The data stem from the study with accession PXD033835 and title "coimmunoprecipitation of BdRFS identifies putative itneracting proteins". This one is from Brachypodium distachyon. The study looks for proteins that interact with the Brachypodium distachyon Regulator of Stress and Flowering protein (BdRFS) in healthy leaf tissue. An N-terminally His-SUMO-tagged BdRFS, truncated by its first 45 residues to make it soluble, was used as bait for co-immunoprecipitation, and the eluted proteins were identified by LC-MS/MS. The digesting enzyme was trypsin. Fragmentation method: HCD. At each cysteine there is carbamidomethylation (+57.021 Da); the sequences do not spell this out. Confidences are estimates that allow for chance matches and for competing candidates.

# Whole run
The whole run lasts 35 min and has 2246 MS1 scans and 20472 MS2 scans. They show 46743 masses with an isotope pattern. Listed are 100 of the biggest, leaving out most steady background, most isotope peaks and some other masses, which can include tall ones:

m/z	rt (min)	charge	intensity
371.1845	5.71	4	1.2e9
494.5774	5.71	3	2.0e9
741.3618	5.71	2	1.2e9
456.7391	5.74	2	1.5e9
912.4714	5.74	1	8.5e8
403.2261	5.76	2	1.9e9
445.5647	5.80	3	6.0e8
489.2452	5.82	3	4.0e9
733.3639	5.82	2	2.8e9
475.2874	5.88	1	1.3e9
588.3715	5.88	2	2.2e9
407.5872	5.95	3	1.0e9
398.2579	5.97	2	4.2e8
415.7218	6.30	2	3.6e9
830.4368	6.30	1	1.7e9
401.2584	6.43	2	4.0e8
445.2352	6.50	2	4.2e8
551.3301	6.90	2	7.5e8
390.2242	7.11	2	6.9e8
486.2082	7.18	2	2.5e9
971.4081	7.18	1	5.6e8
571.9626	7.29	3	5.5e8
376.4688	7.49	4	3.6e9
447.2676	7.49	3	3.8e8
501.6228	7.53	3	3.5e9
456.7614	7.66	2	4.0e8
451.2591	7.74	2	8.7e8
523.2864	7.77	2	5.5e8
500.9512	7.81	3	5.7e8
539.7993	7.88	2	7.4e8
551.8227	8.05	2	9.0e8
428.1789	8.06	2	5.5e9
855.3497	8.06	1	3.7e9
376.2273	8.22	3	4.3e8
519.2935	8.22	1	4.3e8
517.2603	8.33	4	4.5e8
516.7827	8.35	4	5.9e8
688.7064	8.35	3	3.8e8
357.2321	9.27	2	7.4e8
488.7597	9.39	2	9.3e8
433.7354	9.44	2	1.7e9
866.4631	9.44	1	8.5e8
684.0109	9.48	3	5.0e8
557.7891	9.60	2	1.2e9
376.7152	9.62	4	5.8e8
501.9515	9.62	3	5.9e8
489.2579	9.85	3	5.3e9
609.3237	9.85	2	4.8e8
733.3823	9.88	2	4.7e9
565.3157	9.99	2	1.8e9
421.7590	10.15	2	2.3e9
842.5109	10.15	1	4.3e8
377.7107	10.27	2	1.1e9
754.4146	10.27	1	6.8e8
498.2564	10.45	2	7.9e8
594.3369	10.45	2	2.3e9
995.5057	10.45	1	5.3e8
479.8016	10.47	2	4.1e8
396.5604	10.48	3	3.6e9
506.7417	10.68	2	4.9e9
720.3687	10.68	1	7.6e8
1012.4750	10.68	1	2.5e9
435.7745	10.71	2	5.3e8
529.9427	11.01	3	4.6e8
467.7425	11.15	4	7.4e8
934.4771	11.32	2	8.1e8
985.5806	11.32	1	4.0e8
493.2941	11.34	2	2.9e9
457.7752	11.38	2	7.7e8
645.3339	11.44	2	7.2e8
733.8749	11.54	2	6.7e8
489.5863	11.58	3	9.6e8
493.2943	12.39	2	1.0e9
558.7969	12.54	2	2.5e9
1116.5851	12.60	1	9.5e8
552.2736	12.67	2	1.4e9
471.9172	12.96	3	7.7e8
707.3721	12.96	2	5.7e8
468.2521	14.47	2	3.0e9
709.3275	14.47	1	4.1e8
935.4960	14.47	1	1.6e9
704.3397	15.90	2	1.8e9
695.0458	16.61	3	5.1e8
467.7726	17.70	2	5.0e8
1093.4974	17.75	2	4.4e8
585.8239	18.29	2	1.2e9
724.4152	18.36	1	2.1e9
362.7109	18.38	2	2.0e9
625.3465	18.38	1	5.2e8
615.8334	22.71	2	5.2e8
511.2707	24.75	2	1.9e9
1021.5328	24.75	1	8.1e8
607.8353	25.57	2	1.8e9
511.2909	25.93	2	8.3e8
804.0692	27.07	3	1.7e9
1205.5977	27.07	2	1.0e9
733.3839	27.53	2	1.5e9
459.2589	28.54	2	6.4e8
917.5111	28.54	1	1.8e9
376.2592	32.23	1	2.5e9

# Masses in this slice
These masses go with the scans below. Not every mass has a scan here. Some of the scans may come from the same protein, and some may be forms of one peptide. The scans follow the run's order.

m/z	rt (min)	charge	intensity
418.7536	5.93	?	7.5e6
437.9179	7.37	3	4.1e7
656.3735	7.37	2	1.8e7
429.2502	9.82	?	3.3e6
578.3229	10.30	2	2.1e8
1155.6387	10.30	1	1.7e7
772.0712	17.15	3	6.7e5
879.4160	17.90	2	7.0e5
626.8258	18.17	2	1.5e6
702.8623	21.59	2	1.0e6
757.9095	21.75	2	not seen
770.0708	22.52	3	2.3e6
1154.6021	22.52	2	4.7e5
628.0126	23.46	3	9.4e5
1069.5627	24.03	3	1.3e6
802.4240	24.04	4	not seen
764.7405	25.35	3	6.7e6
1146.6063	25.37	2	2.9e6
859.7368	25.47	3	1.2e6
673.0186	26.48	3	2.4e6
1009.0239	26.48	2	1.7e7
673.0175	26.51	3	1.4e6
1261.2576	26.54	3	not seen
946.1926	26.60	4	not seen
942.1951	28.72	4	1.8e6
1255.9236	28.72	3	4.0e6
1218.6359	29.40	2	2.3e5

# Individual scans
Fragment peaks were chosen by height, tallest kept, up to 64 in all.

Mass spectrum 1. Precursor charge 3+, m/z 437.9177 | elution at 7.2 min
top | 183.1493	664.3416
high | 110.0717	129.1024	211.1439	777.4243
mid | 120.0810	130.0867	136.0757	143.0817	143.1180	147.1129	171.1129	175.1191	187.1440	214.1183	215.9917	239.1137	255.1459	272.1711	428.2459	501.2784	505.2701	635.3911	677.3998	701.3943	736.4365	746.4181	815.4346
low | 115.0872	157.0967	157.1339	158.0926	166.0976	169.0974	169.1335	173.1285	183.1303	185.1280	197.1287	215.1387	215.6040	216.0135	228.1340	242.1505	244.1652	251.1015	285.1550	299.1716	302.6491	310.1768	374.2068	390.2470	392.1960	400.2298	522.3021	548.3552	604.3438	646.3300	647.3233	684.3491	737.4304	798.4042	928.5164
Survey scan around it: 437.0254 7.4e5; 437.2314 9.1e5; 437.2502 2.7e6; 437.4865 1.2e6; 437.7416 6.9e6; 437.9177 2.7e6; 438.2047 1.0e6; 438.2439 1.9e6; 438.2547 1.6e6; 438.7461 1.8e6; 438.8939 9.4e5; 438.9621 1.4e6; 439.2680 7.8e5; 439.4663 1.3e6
Peak annotations: y1 +R (175.1191), y3 +SK (390.2470), y4 +D (505.2701), y5 +V (604.3438), y6 +P (701.3943), y7 +N (815.4346), y8 +L (928.5164), b2 +VA (171.1129), b3 +A (242.1505), y1-NH3 (158.0926), y7-NH3 (798.4042), a2 (143.1180)
Suggested sequence: VAAAALNPVDSKR
Match probability: 0.90
Other candidates: none close

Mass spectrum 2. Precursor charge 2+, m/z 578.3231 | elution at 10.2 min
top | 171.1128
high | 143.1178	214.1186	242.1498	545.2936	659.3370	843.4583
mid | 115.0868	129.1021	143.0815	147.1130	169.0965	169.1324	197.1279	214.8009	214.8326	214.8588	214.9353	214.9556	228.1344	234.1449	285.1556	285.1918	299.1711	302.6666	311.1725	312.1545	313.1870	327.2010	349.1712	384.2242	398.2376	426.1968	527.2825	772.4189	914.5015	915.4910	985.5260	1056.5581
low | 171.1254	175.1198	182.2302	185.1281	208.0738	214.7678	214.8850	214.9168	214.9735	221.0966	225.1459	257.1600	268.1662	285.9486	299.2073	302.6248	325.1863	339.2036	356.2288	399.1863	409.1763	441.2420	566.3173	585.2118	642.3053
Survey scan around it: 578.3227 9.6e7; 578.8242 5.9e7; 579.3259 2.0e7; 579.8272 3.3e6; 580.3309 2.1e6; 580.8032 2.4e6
Against scan 1, this peptide measures about 156.10 Da lighter. The peaks in common include that scan's b2 and b3. Shifted by that mass: that scan's y3 to 234.1449 (y2 here), y4 to 349.1712 (y3 here), y6 to 545.2936 (y5 here), y7 to 659.3370 (y6 here), y8 to 772.4189 (y7 here).
Peak annotations: y1 +K (147.1130), y2 +S (234.1449), y3 +D (349.1712), y5 +PV (545.2936), y6 +N (659.3370), y7 +L (772.4189), y8 +A (843.4583), y9 +A (914.5015), y10 +A (985.5260), b2 +VA (171.1128), b3 +A (242.1498), b4 +A (313.1870), b5 +A (384.2242), y1-H2O (129.1021), y5-H2O (527.2825), y6-NH3 (642.3053), a2 (143.1178), a4 (285.1918), a5 (356.2288), internal AA-CO (115.0868), internal AA (143.0815), internal PV-CO (169.1324), internal AL (185.1281), internal PV (197.1279), internal AAA (214.1186), internal LN (228.1344), internal AAAA (285.1556), internal ALN (299.1711), internal NPV (311.1725), internal PVD (312.1545), internal LNP (325.1863), internal AAAL (327.2010), internal PVDS (399.1863), internal NPVD (426.1968)
Suggested sequence: VAAAALNPVDSK
Match probability: 0.99
Other candidates: none close

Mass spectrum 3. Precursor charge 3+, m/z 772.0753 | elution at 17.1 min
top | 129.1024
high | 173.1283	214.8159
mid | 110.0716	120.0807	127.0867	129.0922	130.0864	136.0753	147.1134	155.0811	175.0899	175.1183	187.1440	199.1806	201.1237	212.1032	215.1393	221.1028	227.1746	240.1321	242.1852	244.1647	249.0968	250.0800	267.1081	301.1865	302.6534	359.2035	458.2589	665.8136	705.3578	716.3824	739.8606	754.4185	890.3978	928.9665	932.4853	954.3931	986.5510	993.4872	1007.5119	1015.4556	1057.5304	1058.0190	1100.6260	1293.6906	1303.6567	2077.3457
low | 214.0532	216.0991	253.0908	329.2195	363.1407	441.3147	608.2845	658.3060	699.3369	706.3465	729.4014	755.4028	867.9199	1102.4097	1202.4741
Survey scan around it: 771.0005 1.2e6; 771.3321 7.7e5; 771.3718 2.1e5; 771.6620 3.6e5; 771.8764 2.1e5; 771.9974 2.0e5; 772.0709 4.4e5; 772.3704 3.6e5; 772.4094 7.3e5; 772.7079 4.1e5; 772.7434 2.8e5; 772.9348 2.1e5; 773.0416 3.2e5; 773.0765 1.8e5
Peak annotations: y1 +K (147.1134), y2 +P (244.1647), y3 +G (301.1865), y9 (986.5510), y12 +GHI (1293.6906), y17 2+ (928.9665), y18 2+ +E (993.4872), y19 2+ +K (1057.5304), y19 3+ (705.3578), b2 +SL (201.1237), b3 +K (329.2195), b4 +E (458.2589), b11 2+ (608.2845), b18 2+ (1007.5119), y1-H2O (129.1024), y1-NH3 (130.0864), b13-H2O 2+ (699.3369), a2 (173.1283), immonium H (110.0716), immonium Y (136.0753)
Suggested sequence: SLKEGDEVYGHISEKVLEGPK
Match probability: 0.90
Other candidates: none close

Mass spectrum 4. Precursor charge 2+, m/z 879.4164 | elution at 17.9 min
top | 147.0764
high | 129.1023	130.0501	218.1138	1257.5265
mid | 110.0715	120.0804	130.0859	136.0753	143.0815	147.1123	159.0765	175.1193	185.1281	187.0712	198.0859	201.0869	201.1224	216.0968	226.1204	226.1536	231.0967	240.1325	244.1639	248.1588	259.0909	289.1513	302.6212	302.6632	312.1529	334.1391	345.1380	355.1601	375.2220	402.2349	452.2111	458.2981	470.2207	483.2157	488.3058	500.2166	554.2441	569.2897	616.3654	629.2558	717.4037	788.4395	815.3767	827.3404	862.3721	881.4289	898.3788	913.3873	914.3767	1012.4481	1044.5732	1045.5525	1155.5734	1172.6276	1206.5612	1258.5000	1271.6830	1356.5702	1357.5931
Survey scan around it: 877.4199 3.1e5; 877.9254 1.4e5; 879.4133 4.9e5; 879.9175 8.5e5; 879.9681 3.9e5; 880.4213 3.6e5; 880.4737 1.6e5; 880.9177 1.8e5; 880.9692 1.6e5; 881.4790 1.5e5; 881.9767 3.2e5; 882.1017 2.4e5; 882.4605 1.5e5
Peak annotations: y1 +Q (147.0764), y2 +A (218.1138), y3 +A (289.1513), y4 +I (402.2349), b2 +AS (159.0765), b3 +G (216.0968), b4 +E (345.1380), b8 (827.3404), b9 +A (898.3788), b12 +TEE (1257.5265), b13 +V (1356.5702), y1-NH3 (130.0501), y2-NH3 (201.0869), b3-H2O (198.0859), internal EPQ (355.1601)
Suggested sequence: ASGEPQEQATEEVIAAQ
Match probability: 0.99
Other candidates: none close

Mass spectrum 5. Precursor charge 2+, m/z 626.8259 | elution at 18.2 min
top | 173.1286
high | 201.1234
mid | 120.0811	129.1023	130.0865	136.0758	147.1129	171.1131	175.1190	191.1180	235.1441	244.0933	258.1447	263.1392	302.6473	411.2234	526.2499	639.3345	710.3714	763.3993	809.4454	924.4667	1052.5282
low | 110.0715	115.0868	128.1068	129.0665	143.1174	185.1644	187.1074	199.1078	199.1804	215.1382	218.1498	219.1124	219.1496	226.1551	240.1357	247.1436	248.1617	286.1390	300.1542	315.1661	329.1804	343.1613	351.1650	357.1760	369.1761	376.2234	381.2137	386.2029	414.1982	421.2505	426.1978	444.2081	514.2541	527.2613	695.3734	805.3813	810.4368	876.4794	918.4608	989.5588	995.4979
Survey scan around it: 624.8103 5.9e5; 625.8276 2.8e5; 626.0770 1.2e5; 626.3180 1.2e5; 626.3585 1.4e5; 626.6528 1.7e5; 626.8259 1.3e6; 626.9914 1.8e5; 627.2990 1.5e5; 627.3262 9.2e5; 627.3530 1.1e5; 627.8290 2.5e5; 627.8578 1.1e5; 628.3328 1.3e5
Peak annotations: y1 +K (147.1129), y2 +T (248.1617), y3 +Y (411.2234), y4 +D (526.2499), y5 +I (639.3345), y6 +A (710.3714), y7 +V (809.4454), y8 +D (924.4667), y9 +A (995.4979), y10 +G (1052.5282), b2 +SL (201.1234), b3 +G (258.1447), b4 +A (329.1804), b5 +D (444.2081), y1-H2O (129.1023), y1-NH3 (130.0865), b3-H2O (240.1357), b5-H2O (426.1978), a2 (173.1286), internal GA (129.0665), internal LG-CO (143.1174), internal LG (171.1131), internal GAD (244.0933), internal ADV (286.1390), internal AID (300.1542), internal GADV (343.1613), internal LGAD (357.1760), immonium Y (136.0758)
Suggested sequence: SLGADVAIDYTK
Match probability: 0.99
Other candidates: none close

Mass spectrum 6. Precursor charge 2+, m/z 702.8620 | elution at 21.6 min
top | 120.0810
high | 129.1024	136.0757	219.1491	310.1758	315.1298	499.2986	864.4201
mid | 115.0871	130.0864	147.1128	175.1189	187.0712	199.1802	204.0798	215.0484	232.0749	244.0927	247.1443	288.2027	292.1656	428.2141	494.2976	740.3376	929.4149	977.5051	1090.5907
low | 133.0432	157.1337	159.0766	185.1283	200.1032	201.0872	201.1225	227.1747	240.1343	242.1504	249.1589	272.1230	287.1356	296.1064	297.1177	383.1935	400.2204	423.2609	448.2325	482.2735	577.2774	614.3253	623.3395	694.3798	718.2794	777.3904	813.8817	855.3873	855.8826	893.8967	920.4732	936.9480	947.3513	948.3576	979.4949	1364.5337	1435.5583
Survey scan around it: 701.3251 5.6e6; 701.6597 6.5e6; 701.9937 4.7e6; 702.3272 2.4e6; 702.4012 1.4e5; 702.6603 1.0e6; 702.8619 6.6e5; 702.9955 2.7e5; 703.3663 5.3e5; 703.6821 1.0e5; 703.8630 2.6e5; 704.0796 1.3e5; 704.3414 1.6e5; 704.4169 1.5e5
Peak annotations: y1 +R (175.1189), y2 +L (288.2027), y4 +PN (499.2986), y5 +D (614.3253), y6 +Y (777.3904), y7 +S (864.4201), y8 +I (977.5051), y9 +L (1090.5907), b2 +DA (187.0712), b3 +G (244.0927), b4 +A (315.1298), b5 +L (428.2141), y4-NH3 (482.2735), b4-H2O (297.1177), a2 (159.0766), a4 (287.1356), a5 (400.2204), internal AGA (200.1032), internal GAL (242.1504), immonium Y (136.0757)
Suggested sequence: DAGALISYDPNLR
Match probability: 0.99
Other candidates: none close

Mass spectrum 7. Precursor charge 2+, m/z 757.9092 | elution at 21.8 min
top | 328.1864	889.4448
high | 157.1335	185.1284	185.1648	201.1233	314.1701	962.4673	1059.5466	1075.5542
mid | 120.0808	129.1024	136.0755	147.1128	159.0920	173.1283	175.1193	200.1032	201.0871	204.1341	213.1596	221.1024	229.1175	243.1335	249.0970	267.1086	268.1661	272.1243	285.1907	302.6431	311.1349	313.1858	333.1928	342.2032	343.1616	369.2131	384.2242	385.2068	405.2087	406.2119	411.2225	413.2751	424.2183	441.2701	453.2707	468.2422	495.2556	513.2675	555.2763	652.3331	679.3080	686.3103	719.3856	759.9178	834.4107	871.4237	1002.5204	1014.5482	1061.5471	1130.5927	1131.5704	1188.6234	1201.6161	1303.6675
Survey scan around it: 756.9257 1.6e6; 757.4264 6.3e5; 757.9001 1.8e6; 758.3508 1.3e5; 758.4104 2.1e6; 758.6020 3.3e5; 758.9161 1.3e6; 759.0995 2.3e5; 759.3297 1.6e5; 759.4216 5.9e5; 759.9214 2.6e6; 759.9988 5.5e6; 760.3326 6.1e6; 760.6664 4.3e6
Peak annotations: y1 +K (147.1128), y2 +G (204.1341), y4 +AM (406.2119), y7 +GSE (679.3080), y9 +PL (889.4448), y10 +L (1002.5204), y11 +G (1059.5466), y12 +A (1130.5927), y13 +A (1201.6161), b2 +AL (185.1284), b3 +E (314.1701), b4 +A (385.2068), b6 +AG (513.2675), y1-H2O (129.1024), b6-H2O (495.2556), a2 (157.1335), internal AAG (200.1032), internal GLP (268.1661), internal EAA (272.1243), internal AAGL (313.1858), internal PLGSEA (555.2763)
Suggested sequence: ALEAAGLPLGSEAMGK
Match probability: 0.90
Other candidates: none close

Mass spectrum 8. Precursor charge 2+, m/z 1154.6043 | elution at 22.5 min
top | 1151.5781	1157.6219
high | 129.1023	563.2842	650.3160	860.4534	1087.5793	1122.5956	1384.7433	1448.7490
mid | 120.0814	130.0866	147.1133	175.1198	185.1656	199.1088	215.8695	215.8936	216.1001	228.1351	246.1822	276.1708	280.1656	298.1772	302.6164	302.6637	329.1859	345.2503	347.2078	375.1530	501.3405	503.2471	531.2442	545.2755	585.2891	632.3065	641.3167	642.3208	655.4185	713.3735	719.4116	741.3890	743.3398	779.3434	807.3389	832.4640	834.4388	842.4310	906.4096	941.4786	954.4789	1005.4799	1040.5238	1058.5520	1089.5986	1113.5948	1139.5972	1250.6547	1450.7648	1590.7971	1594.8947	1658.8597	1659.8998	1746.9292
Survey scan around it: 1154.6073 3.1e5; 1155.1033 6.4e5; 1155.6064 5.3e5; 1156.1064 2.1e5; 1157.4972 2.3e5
Peak annotations: y1 +K (147.1133), y2 +V (246.1822), y3 +V (345.2503), y5 +GV (501.3405), y7 +M[Oxidation]A (719.4116), y8 +D (834.4388), y11 +PGY (1151.5781), y12 +V (1250.6547), y14 +PT (1448.7490), b2 +FK (276.1708), b3 +A (347.2078), b5 +TD (563.2842), b6 +S (650.3160), b8 +PL (860.4534), b10 +PT (1058.5520), b11 +V (1157.6219), y1-H2O (129.1023), y1-NH3 (130.0866), y7-CH4SO (655.4185), y11-CH4SO (1087.5793), y14-CH4SO (1384.7433), y16-CH4SO (1594.8947), b5-H2O (545.2755), b6-H2O (632.3065), a8 (832.4640), prec-CH4SO 2+ (1122.5956), internal PT (199.1088), internal AGV (228.1351), internal SPL-H2O (280.1656), internal SPL (298.1772), internal ATDS (375.1530), immonium F (120.0814)
Suggested sequence: FKATDSPLPTVPGYDM[Oxidation]AGVVVK
Match probability: 0.99
Other candidates: none close

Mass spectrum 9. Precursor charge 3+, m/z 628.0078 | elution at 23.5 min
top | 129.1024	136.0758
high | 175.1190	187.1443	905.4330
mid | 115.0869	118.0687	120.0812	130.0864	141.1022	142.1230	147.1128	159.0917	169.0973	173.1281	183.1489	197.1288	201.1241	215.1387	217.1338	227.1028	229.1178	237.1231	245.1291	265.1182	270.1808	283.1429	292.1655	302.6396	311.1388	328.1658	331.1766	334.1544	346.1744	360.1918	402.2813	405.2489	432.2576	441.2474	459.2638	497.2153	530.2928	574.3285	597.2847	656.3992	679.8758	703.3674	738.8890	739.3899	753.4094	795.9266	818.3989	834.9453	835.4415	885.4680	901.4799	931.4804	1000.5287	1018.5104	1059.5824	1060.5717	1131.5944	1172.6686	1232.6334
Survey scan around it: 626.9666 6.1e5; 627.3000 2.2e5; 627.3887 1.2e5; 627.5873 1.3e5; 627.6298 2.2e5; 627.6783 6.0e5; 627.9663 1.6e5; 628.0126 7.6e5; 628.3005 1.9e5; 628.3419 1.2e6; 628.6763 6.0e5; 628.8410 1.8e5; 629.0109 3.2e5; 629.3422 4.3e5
Peak annotations: y1 +R (175.1190), y8 (901.4799), y9 +V (1000.5287), b2 +LD (229.1178), b6-H2O (597.2847), a2 (201.1241)
Suggested sequence: LDEAVSVPAVGDDQVLVR
Match probability: 0.60
Other candidates: TQFGYILSERSLKPDK [0.10]

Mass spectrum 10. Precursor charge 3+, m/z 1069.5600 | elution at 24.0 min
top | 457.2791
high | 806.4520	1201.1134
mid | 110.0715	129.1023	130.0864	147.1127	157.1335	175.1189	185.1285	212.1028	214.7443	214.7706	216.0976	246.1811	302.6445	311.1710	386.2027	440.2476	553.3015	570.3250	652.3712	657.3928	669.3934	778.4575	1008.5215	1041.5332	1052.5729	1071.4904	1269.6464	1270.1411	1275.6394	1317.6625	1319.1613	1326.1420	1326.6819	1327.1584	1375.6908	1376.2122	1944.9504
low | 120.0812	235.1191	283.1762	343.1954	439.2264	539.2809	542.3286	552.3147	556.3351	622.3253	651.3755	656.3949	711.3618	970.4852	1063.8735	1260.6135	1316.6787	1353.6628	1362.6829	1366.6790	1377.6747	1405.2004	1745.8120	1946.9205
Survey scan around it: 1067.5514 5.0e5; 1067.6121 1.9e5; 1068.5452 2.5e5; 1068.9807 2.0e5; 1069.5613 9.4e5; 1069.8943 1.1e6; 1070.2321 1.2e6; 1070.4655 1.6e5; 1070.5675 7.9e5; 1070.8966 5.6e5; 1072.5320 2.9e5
Peak annotations: y1 +K (147.1127), y2 +V (246.1811), y4 +PN (457.2791), y6 +TV (657.3928), y21 2+ (1201.1134), y22 2+ +H (1269.6464), b2 +AI (185.1285), b6 (570.3250), b7 +V (669.3934), b8 +H (806.4520), b11 2+ +PSI (552.3147), b23 2+ (1275.6394), b25 2+ +TV (1375.6908), y1-H2O (129.1023), y1-NH3 (130.0864), y3-NH3 (343.1954), y4-NH3 (440.2476), b5-H2O (439.2264), b6-NH3 (553.3015), b7-NH3 (652.3712), b24-NH3 2+ (1317.6625), a2 (157.1335), a6 (542.3286), a8 (778.4575), prec-NH3 3+ (1063.8735), internal PN (212.1028), internal NT (216.0976), internal HP (235.1191), internal VPN (311.1710), internal INTG (386.2027), immonium H (110.0715), immonium F (120.0812), y22 2+ M+1 (1270.1411)
Suggested sequence: AINTGLVHPSINQFNREPAVEFDTVPNVK
Match probability: 0.90
Other candidates: none close

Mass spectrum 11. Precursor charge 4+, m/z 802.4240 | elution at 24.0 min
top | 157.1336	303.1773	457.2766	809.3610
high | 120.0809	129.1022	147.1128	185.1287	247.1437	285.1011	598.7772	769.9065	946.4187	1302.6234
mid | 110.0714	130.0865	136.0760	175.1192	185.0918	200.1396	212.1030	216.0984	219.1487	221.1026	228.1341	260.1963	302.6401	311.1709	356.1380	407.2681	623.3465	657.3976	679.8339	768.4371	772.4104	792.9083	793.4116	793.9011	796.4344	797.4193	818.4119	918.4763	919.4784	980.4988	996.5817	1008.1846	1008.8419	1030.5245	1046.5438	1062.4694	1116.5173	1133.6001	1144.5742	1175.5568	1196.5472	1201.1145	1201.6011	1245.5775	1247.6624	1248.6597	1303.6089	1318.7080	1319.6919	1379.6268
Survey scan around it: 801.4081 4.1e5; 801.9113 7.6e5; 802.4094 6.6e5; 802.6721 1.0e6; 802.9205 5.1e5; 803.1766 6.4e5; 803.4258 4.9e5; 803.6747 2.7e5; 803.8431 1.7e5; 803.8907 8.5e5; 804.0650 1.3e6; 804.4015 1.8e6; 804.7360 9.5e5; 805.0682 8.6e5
Same neutral mass as scan 10, at another charge and at about the same time. The peaks in common include that scan's b2, y1, y4, y6 and y21 2+.
Peak annotations: y1 +K (147.1128), y4 +PNV (457.2766), y6 +TV (657.3976), y7 +D (772.4104), y8 +F (919.4784), y21 2+ (1201.1145), y27 3+ (1008.1846), b2 +AI (185.1287), b19 2+ (1030.5245), b21 2+ +VE (1144.5742), y1-H2O (129.1022), y1-NH3 (130.0865), y11-NH3 (1201.6011), a2 (157.1336), internal VPN (311.1709), immonium H (110.0714), immonium F (120.0809)
Suggested sequence: AINTGLVHPSINQFNREPAVEFDTVPNVK
Match probability: 0.90
Other candidates: none close
Likely interfering peptide: M[Oxidation]HANHFLITDFLK (2+, m/z 801.92): y2 (260.1963), b2 (285.1011), b3 (356.1380), y3 (407.2681), y8 (996.5817), b10 (1196.5472), y11 (1318.7080)

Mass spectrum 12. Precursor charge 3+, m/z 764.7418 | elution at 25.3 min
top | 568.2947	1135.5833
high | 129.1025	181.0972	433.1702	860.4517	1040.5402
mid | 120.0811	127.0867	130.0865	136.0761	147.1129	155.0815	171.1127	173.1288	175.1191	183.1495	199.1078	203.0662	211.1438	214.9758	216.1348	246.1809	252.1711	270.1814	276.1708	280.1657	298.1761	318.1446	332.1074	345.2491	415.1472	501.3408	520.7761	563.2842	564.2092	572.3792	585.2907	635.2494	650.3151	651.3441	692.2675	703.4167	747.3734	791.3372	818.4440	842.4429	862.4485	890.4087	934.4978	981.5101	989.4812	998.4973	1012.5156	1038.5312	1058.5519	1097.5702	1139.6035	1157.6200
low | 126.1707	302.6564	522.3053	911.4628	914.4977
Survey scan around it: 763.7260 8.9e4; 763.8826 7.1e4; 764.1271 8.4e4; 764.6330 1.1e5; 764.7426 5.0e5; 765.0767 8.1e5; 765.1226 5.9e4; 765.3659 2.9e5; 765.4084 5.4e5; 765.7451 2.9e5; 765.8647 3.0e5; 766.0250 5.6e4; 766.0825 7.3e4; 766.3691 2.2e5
Relative to scan 8, the neutral mass is about 15.99 Da lighter. Shared peaks include that scan's b6, b8, b10, b11, y1, y2, y3 and y5. Shifted by that mass: that scan's y7 to 703.4167, y8 to 818.4440, y11 to 1135.5833.
Peak annotations: y1 +K (147.1129), y2 +V (246.1809), y3 +V (345.2491), y3 2+ (173.1288), y5 +GV (501.3408), y6 +A (572.3792), y7 +M (703.4167), y8 +D (818.4440), y9 +Y (981.5101), y10 +G (1038.5312), y11 +P (1135.5833), y11 2+ (568.2947), b2 +FK (276.1708), b5 +ATD (563.2842), b6 +S (650.3151), b7 +P (747.3734), b8 +L (860.4517), b10 +PT (1058.5519), b11 +V (1157.6200), y1-H2O (129.1025), y1-NH3 (130.0865), b8-H2O (842.4429), b10-H2O (1040.5402), b10-H2O 2+ (520.7761), b11-H2O (1139.6035), internal PG-CO (127.0867), internal PG (155.0815), internal PT-CO (171.1127), internal PT-H2O (181.0972), internal PL-CO (183.1495), internal PT (199.1078), internal DS (203.0662), internal PL (211.1438), internal SPL-H2O (280.1657), internal SPL (298.1761), internal PGY (318.1446), internal PGYD (433.1702), internal PGYDM (564.2092), internal PGYDMA (635.2494), immonium F (120.0811), immonium Y (136.0761)
Suggested sequence: FKATDSPLPTVPGYDMAGVVVK
Match probability: 0.99
Other candidates: none close

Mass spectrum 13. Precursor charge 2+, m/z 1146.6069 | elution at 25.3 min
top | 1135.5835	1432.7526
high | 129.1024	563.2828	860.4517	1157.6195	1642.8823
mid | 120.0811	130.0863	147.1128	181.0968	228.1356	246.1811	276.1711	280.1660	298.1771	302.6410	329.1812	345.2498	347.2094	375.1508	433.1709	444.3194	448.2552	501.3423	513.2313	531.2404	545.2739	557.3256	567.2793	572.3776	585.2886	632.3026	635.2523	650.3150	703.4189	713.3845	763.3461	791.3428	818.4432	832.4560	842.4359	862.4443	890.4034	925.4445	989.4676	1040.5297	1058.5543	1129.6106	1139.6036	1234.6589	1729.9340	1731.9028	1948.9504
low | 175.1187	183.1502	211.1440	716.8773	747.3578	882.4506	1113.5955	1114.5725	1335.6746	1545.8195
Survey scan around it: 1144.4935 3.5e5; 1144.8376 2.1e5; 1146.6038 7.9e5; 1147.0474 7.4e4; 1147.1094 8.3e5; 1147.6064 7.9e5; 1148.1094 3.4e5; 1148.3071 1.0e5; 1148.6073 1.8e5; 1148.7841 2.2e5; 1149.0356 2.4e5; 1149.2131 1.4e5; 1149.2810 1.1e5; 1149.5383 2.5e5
The same neutral mass as scan 12, in a different charge state and at about the same time. Shared peaks include that scan's y1, y2, y3, y5, y6, y7, y8 and y11.
Peak annotations: y1 +K (147.1128), y2 +V (246.1811), y3 +V (345.2498), y4 +V (444.3194), y5 +G (501.3423), y6 +A (572.3776), y7 +M (703.4189), y8 +D (818.4432), y11 +PGY (1135.5835), y12 +V (1234.6589), y14 +PT (1432.7526), y14 2+ (716.8773), y15 +L (1545.8195), y16 +P (1642.8823), y17 +S (1729.9340), b2 +FK (276.1711), b3 +A (347.2094), b4 +T (448.2552), b5 +D (563.2828), b6 +S (650.3150), b8 +PL (860.4517), b10 +PT (1058.5543), b11 +V (1157.6195), y1-H2O (129.1024), y1-NH3 (130.0863), b5-H2O (545.2739), b6-H2O (632.3026), b8-H2O (842.4359), b11-H2O (1139.6036), a8 (832.4560), internal PL-CO (183.1502), internal PL (211.1440), internal AGV (228.1356), internal SPL-H2O (280.1660), internal SPL (298.1771), internal ATDS (375.1508), internal PGYD (433.1709), internal PGYDMA (635.2523), immonium F (120.0811)
Suggested sequence: FKATDSPLPTVPGYDMAGVVVK
Match probability: 0.99
Other candidates: none close

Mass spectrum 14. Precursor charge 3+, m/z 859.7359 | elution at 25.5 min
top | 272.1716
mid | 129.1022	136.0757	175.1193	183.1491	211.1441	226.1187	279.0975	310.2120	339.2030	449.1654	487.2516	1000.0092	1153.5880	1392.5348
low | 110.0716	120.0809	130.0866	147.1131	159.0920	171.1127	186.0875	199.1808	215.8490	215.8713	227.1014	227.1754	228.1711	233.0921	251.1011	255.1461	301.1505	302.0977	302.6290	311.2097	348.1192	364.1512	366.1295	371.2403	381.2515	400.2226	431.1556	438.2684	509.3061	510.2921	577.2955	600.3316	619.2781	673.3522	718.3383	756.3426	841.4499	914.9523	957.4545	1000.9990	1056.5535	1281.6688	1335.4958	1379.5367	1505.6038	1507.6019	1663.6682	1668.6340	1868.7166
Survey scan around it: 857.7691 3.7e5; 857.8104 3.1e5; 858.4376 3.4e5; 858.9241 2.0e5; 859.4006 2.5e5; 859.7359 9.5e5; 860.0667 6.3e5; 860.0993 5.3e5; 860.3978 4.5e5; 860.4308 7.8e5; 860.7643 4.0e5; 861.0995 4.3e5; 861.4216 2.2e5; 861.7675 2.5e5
Peak annotations: y1 +R (175.1193), y2 +P (272.1716), y5 +MTD (619.2781), y6 +H (756.3426), y11 (1379.5367), y15 (1663.6682), b3 +GAP (226.1187), b4 +I (339.2030), b5 +V (438.2684), b6 +A (509.3061), y2-NH3 (255.1461), internal VA (171.1127), internal PI-CO (183.1491), internal GGA (186.0875), internal PI (211.1441), internal MT (233.0921), internal PIV (310.2120), internal MTD (348.1192), internal AEY (364.1512), internal PIVAE (510.2921), internal PIVAEY (673.3522), immonium H (110.0716), immonium Y (136.0757)
Suggested sequence: GAPIVAEYLGGAVNCDAYHMTDPR
Match probability: 0.90
Other candidates: none close

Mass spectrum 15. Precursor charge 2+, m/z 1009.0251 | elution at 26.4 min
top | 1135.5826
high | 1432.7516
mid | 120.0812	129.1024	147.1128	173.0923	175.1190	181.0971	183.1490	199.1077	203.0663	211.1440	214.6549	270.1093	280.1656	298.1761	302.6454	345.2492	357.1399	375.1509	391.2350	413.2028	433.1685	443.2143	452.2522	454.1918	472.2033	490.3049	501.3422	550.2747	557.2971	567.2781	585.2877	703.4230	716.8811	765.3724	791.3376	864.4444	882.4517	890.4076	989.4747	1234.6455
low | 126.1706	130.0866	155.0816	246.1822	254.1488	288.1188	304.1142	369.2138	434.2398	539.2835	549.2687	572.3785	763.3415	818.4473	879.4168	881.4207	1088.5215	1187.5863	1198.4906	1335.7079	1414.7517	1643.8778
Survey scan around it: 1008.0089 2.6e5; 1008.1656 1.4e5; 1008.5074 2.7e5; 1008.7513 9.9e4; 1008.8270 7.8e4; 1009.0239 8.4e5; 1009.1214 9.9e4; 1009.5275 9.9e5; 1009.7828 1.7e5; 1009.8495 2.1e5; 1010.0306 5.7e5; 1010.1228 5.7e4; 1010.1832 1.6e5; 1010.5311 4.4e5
Against scan 13, the neutral mass is about 275.16 Da lighter. Recurring here: scan 13's y5, y6, y7, y8, y11, y12, y14 and y14 2+. Moved by the same mass: that scan's b4 to 173.0923 (b2 here), b5 to 288.1188 (b3 here), b6 to 375.1509 (b4 here), b8 to 585.2877 (b6 here), b11 to 882.4517 (b9 here).
Peak annotations: y1 +K (147.1128), y2 +V (246.1822), y3 +V (345.2492), y5 +GV (501.3422), y6 +A (572.3785), y7 +M (703.4230), y8 +D (818.4473), y11 +PGY (1135.5826), y12 +V (1234.6455), y13 +T (1335.7079), y14 +P (1432.7516), y14 2+ (716.8811), b2 +AT (173.0923), b3 +D (288.1188), b4 +S (375.1509), b5 +P (472.2033), b6 +L (585.2877), b9 +PTV (882.4517), y1-H2O (129.1024), y1-NH3 (130.0866), y14-H2O (1414.7517), b2-H2O (155.0816), b3-H2O (270.1093), b4-H2O (357.1399), b5-H2O (454.1918), b6-H2O (567.2781), b8-H2O (765.3724), b9-H2O (864.4444), a6 (557.2971), internal PT-H2O (181.0971), internal PL-CO (183.1490), internal PT (199.1077), internal DS (203.0663), internal PL (211.1440), internal VPG (254.1488), internal SPL-H2O (280.1656), internal SPL (298.1761), internal TDS (304.1142), internal DSPL (413.2028), internal PGYD (433.1685), internal PTVPG (452.2522)
Suggested sequence: ATDSPLPTVPGYDMAGVVVK
Match probability: 0.99
Other candidates: none close

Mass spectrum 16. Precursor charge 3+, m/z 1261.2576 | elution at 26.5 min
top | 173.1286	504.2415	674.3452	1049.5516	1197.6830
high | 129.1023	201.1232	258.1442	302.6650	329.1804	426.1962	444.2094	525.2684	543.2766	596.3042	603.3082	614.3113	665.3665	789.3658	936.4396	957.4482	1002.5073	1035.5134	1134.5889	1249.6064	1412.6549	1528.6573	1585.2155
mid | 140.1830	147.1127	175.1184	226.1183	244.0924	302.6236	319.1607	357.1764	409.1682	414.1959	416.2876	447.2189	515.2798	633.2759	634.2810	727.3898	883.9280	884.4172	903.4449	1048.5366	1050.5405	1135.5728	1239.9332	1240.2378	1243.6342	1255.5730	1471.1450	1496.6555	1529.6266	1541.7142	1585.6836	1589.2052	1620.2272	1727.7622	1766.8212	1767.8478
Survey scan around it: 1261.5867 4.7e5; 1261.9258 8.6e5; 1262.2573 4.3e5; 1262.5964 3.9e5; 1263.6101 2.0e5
Relative to scan 5, the neutral mass is about 2529.11 Da heavier. Recurring here: scan 5's b2, b3, b4, b5 and y1.
Peak annotations: y1 +K (147.1127), y3 +GD (319.1607), y4 +Q (447.2189), y5 +G (504.2415), y6 +V (603.3082), y7 +A (674.3452), y8 +D (789.3658), y9 +F (936.4396), y10 +V (1035.5134), y11 +V (1134.5889), y12 +D (1249.6064), y13 +Y (1412.6549), y16 2+ +PEK (883.9280), y17 2+ +M[Oxidation] (957.4482), y28 2+ (1620.2272), b2 +SL (201.1232), b3 +G (258.1442), b4 +A (329.1804), b5 +D (444.2094), b6 +V (543.2766), b7 +A (614.3113), b8 +I (727.3898), y1-H2O (129.1023), b5-H2O (426.1962), b6-H2O (525.2684), b7-H2O (596.3042), a2 (173.1286), a6 (515.2798), prec-NH3 3+ (1255.5730), internal EN (244.0924), internal LGAD (357.1764)
Suggested sequence: SLGADVAIDYTKENFEDM[Oxidation]PEKYDVVFDAVGQGDK
Match probability: 0.99
Other candidates: none close

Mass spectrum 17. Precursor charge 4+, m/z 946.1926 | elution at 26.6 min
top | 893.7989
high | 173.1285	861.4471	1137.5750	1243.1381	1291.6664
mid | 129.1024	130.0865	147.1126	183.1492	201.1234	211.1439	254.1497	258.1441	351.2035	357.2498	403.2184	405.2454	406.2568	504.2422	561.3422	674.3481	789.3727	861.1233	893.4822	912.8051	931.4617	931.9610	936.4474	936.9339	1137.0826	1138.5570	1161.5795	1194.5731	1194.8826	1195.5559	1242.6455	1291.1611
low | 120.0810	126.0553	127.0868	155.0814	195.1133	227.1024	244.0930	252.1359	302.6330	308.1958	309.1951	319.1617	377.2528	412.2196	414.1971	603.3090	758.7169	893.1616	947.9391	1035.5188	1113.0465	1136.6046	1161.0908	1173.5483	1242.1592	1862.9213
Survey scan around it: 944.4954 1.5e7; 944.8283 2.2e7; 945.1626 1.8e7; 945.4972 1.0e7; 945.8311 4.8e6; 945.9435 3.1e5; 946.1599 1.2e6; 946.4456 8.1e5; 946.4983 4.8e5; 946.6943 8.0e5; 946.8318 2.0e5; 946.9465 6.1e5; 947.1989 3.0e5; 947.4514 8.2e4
Same neutral mass as scan 16, at another charge and at about the same time. The peaks in common include scan 16's y1, y3, y5, y6, y7, y8, y9 and y10.
Peak annotations: y1 +K (147.1126), y3 +GD (319.1617), y5 +GQ (504.2422), y6 +V (603.3090), y7 +A (674.3481), y8 +D (789.3727), y9 +F (936.4474), y10 +V (1035.5188), b2 +SL (201.1234), b3 +G (258.1441), y1-H2O (129.1024), y1-NH3 (130.0865), a2 (173.1285), immonium F (120.0810)
Suggested sequence: SLGADVAIDYTKENFEDM[Oxidation]PEKYDVVFDAVGQGDK
Match probability: 0.90
Other candidates: none close

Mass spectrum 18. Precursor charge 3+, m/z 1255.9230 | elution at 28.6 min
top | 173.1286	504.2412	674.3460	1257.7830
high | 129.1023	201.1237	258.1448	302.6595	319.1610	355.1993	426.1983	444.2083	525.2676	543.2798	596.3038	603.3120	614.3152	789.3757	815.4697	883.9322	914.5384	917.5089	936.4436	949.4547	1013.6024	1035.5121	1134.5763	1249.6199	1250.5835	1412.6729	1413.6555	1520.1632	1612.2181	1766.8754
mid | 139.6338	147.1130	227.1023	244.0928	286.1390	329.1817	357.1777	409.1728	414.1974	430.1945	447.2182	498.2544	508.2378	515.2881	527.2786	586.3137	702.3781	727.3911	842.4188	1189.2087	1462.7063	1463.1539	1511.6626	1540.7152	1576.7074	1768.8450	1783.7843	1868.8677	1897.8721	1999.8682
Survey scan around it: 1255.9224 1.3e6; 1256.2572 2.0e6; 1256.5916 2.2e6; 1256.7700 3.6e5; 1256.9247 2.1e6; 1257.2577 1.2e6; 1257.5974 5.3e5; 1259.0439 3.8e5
Against scan 17, the neutral mass is about 15.99 Da lighter. Recurring here: scan 17's y1, y3, y5, y6, y7, y8, y9 and y10.
Peak annotations: y1 +K (147.1130), y3 +GD (319.1610), y4 +Q (447.2182), y5 +G (504.2412), y6 +V (603.3120), y7 +A (674.3460), y8 +D (789.3757), y9 +F (936.4436), y10 +V (1035.5121), y11 +V (1134.5763), y12 +D (1249.6199), y13 +Y (1412.6729), y16 +PEK (1766.8754), y16 2+ (883.9322), y17 +M (1897.8721), y17 2+ (949.4547), y26 2+ (1520.1632), y27 2+ +I (1576.7074), y28 2+ +A (1612.2181), y32 3+ (1189.2087), b2 +SL (201.1237), b3 +G (258.1448), b4 +A (329.1817), b5 +D (444.2083), b6 +V (543.2798), b7 +A (614.3152), b8 +I (727.3911), b9 +D (842.4188), b17 (1868.8677), b18 +M (1999.8682), y1-H2O (129.1023), y4-NH3 (430.1945), y26-NH3 2+ (1511.6626), b5-H2O (426.1983), b6-H2O (525.2676), b7-H2O (596.3038), b22-NH3 2+ (1250.5835), a2 (173.1286), internal PE (227.1023), internal EN (244.0928), internal ADV (286.1390), internal PEK (355.1993), internal LGAD (357.1777), internal DYTK (508.2378)
Suggested sequence: SLGADVAIDYTKENFEDMPEKYDVVFDAVGQGDK
Match probability: 0.99
Other candidates: none close

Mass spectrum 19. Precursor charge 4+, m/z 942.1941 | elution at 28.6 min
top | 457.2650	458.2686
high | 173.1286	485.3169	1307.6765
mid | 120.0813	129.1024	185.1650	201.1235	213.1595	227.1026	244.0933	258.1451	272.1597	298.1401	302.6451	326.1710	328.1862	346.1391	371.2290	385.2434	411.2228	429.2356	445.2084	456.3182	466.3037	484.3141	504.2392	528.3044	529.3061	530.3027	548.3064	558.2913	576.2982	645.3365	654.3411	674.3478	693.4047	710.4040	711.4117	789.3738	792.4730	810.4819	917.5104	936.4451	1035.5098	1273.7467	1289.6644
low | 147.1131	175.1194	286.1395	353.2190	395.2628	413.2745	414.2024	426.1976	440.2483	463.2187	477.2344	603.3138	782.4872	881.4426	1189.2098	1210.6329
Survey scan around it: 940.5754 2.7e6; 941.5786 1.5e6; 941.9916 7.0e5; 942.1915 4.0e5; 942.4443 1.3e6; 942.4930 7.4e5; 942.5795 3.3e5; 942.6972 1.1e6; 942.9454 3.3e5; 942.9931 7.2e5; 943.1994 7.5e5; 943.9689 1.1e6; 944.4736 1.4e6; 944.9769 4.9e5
Same neutral mass as scan 18, in a different charge state and at about the same time. The peaks in common include that scan's y1, y5, y6, y7, y8, y9, y10 and y32 3+.
Peak annotations: y1 +K (147.1131), y5 (504.2392), y6 +V (603.3138), y7 +A (674.3478), y8 +D (789.3738), y9 +F (936.4451), y10 +V (1035.5098), y32 3+ (1189.2098), b2 +SL (201.1235), b3 +G (258.1451), y1-H2O (129.1024), b5-H2O (426.1976), a2 (173.1286), immonium F (120.0813)
Suggested sequence: SLGADVAIDYTKENFEDMPEKYDVVFDAVGQGDK
Match probability: 0.90
Other candidates: none close

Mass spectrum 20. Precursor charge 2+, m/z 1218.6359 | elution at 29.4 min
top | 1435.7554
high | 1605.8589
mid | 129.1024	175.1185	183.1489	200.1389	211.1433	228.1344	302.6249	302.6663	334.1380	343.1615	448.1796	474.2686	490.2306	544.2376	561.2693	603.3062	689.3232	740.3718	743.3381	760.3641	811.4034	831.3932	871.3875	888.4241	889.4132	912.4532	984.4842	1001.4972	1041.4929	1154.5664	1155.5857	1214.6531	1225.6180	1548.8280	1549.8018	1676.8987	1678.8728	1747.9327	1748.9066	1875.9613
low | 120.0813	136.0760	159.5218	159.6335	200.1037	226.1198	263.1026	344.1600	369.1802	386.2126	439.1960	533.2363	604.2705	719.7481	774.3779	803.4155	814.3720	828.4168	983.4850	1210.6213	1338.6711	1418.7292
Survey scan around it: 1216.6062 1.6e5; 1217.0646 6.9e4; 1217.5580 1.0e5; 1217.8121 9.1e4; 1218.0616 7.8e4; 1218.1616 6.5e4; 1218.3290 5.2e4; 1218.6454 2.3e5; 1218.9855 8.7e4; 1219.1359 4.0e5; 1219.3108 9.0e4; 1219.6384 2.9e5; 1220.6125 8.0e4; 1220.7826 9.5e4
Peak annotations: y1 +R (175.1185), y4 +GLE (474.2686), y5 +E (603.3062), y6 +H (740.3718), y7 +A (811.4034), y8 +T (912.4532), y9 +E (1041.4929), y10 +I (1154.5664), y11 +A (1225.6180), y13 +PL (1435.7554), y14 +L (1548.8280), y15 +G (1605.8589), y16 +A (1676.8987), y17 +A (1747.9327), y18 +Q (1875.9613), b2 +NI (228.1344), b3 +D (343.1615), b4 +F (490.2306), b5 +A (561.2693), b6 +Q (689.3232), b7 +A (760.3641), b8 +A (831.3932), b9 +G (888.4241), b10 +L (1001.4972), y13-NH3 (1418.7292), b5-NH3 (544.2376), b7-NH3 (743.3381), b8-NH3 (814.3720), b9-NH3 (871.3875), b10-H2O (983.4850), b10-NH3 (984.4842), b17-H2O (1678.8728), a2 (200.1389), internal LP-CO (183.1489), internal AQ (200.1037), internal LP (211.1433), internal DF (263.1026), internal DFA (334.1380), internal ETAH (439.1960), immonium F (120.0813)
Suggested sequence: NIDFAQAAGLPLAIETAHEGLER
Match probability: 0.99
Other candidates: none close

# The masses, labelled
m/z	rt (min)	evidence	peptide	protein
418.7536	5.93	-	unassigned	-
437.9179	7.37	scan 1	VAAAALNPVDSKR	Enoyl reductase (ER) domain-containing protein (I1I6Q9)
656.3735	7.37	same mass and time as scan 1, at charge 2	VAAAALNPVDSKR	Enoyl reductase (ER) domain-containing protein (I1I6Q9)
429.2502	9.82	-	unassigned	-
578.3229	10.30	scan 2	VAAAALNPVDSK	Enoyl reductase (ER) domain-containing protein (I1I6Q9)
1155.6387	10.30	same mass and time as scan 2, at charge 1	VAAAALNPVDSK	Enoyl reductase (ER) domain-containing protein (I1I6Q9)
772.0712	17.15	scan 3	SLKEGDEVYGHISEKVLEGPK	Enoyl reductase (ER) domain-containing protein (I1I6Q9)
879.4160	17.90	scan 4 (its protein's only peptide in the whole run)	ASGEPQEQATEEVIAAQ	Uncharacterized protein (I1GLA6) (rests on one peptide)
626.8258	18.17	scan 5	SLGADVAIDYTK	Enoyl reductase (ER) domain-containing protein (I1I6Q9)
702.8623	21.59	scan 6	DAGALISYDPNLR	fructokinase (I1GZH8)
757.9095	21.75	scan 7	ALEAAGLPLGSEAMGK	3-oxoacyl-[acyl-carrier-protein] synthase (I1H029)
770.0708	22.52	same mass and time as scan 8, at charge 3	FKATDSPLPTVPGYDM[Oxidation]AGVVVK	Enoyl reductase (ER) domain-containing protein (I1I6Q9)
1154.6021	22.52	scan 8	FKATDSPLPTVPGYDM[Oxidation]AGVVVK	Enoyl reductase (ER) domain-containing protein (I1I6Q9)
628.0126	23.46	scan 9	LDEAVSVPAVGDDQVLVR (uncertain)	Enoyl reductase (ER) domain-containing protein (I1I6Q9), if the peptide is right
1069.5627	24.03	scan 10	AINTGLVHPSINQFNREPAVEFDTVPNVK	3-oxoacyl-[acyl-carrier-protein] synthase (I1H029)
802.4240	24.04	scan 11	AINTGLVHPSINQFNREPAVEFDTVPNVK	3-oxoacyl-[acyl-carrier-protein] synthase (I1H029)
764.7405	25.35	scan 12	FKATDSPLPTVPGYDMAGVVVK	Enoyl reductase (ER) domain-containing protein (I1I6Q9)
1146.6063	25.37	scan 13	FKATDSPLPTVPGYDMAGVVVK	Enoyl reductase (ER) domain-containing protein (I1I6Q9)
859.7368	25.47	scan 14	GAPIVAEYLGGAVNCDAYHMTDPR	3-oxoacyl-[acyl-carrier-protein] synthase (I1H029)
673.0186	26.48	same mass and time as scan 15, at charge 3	ATDSPLPTVPGYDMAGVVVK	Enoyl reductase (ER) domain-containing protein (I1I6Q9)
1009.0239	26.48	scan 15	ATDSPLPTVPGYDMAGVVVK	Enoyl reductase (ER) domain-containing protein (I1I6Q9)
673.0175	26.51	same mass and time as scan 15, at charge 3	ATDSPLPTVPGYDMAGVVVK	Enoyl reductase (ER) domain-containing protein (I1I6Q9)
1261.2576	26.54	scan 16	SLGADVAIDYTKENFEDM[Oxidation]PEKYDVVFDAVGQGDK	Enoyl reductase (ER) domain-containing protein (I1I6Q9)
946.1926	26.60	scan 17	SLGADVAIDYTKENFEDM[Oxidation]PEKYDVVFDAVGQGDK	Enoyl reductase (ER) domain-containing protein (I1I6Q9)
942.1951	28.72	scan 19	SLGADVAIDYTKENFEDMPEKYDVVFDAVGQGDK	Enoyl reductase (ER) domain-containing protein (I1I6Q9)
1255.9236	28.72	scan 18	SLGADVAIDYTKENFEDMPEKYDVVFDAVGQGDK	Enoyl reductase (ER) domain-containing protein (I1I6Q9)
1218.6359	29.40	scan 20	NIDFAQAAGLPLAIETAHEGLER	Enoyl reductase (ER) domain-containing protein (I1I6Q9)

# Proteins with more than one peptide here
- Scans 1, 2, 3, 5, 8, 12, 13, 15, 16, 17, 18, 19 and 20: 8 peptides of Enoyl reductase (ER) domain-containing protein (LOC100825430, I1I6Q9). These scans cover residues 110-122, 127-148, 155-175, 197-219 and 268-301 of its 384 residues. Scan 9 may belong here too.
- Scans 7, 10, 11 and 14: 3 peptides of 3-oxoacyl-[acyl-carrier-protein] synthase (LOC100838454, I1H029). These scans cover residues 130-145, 301-324 and 406-434 of its 463 residues.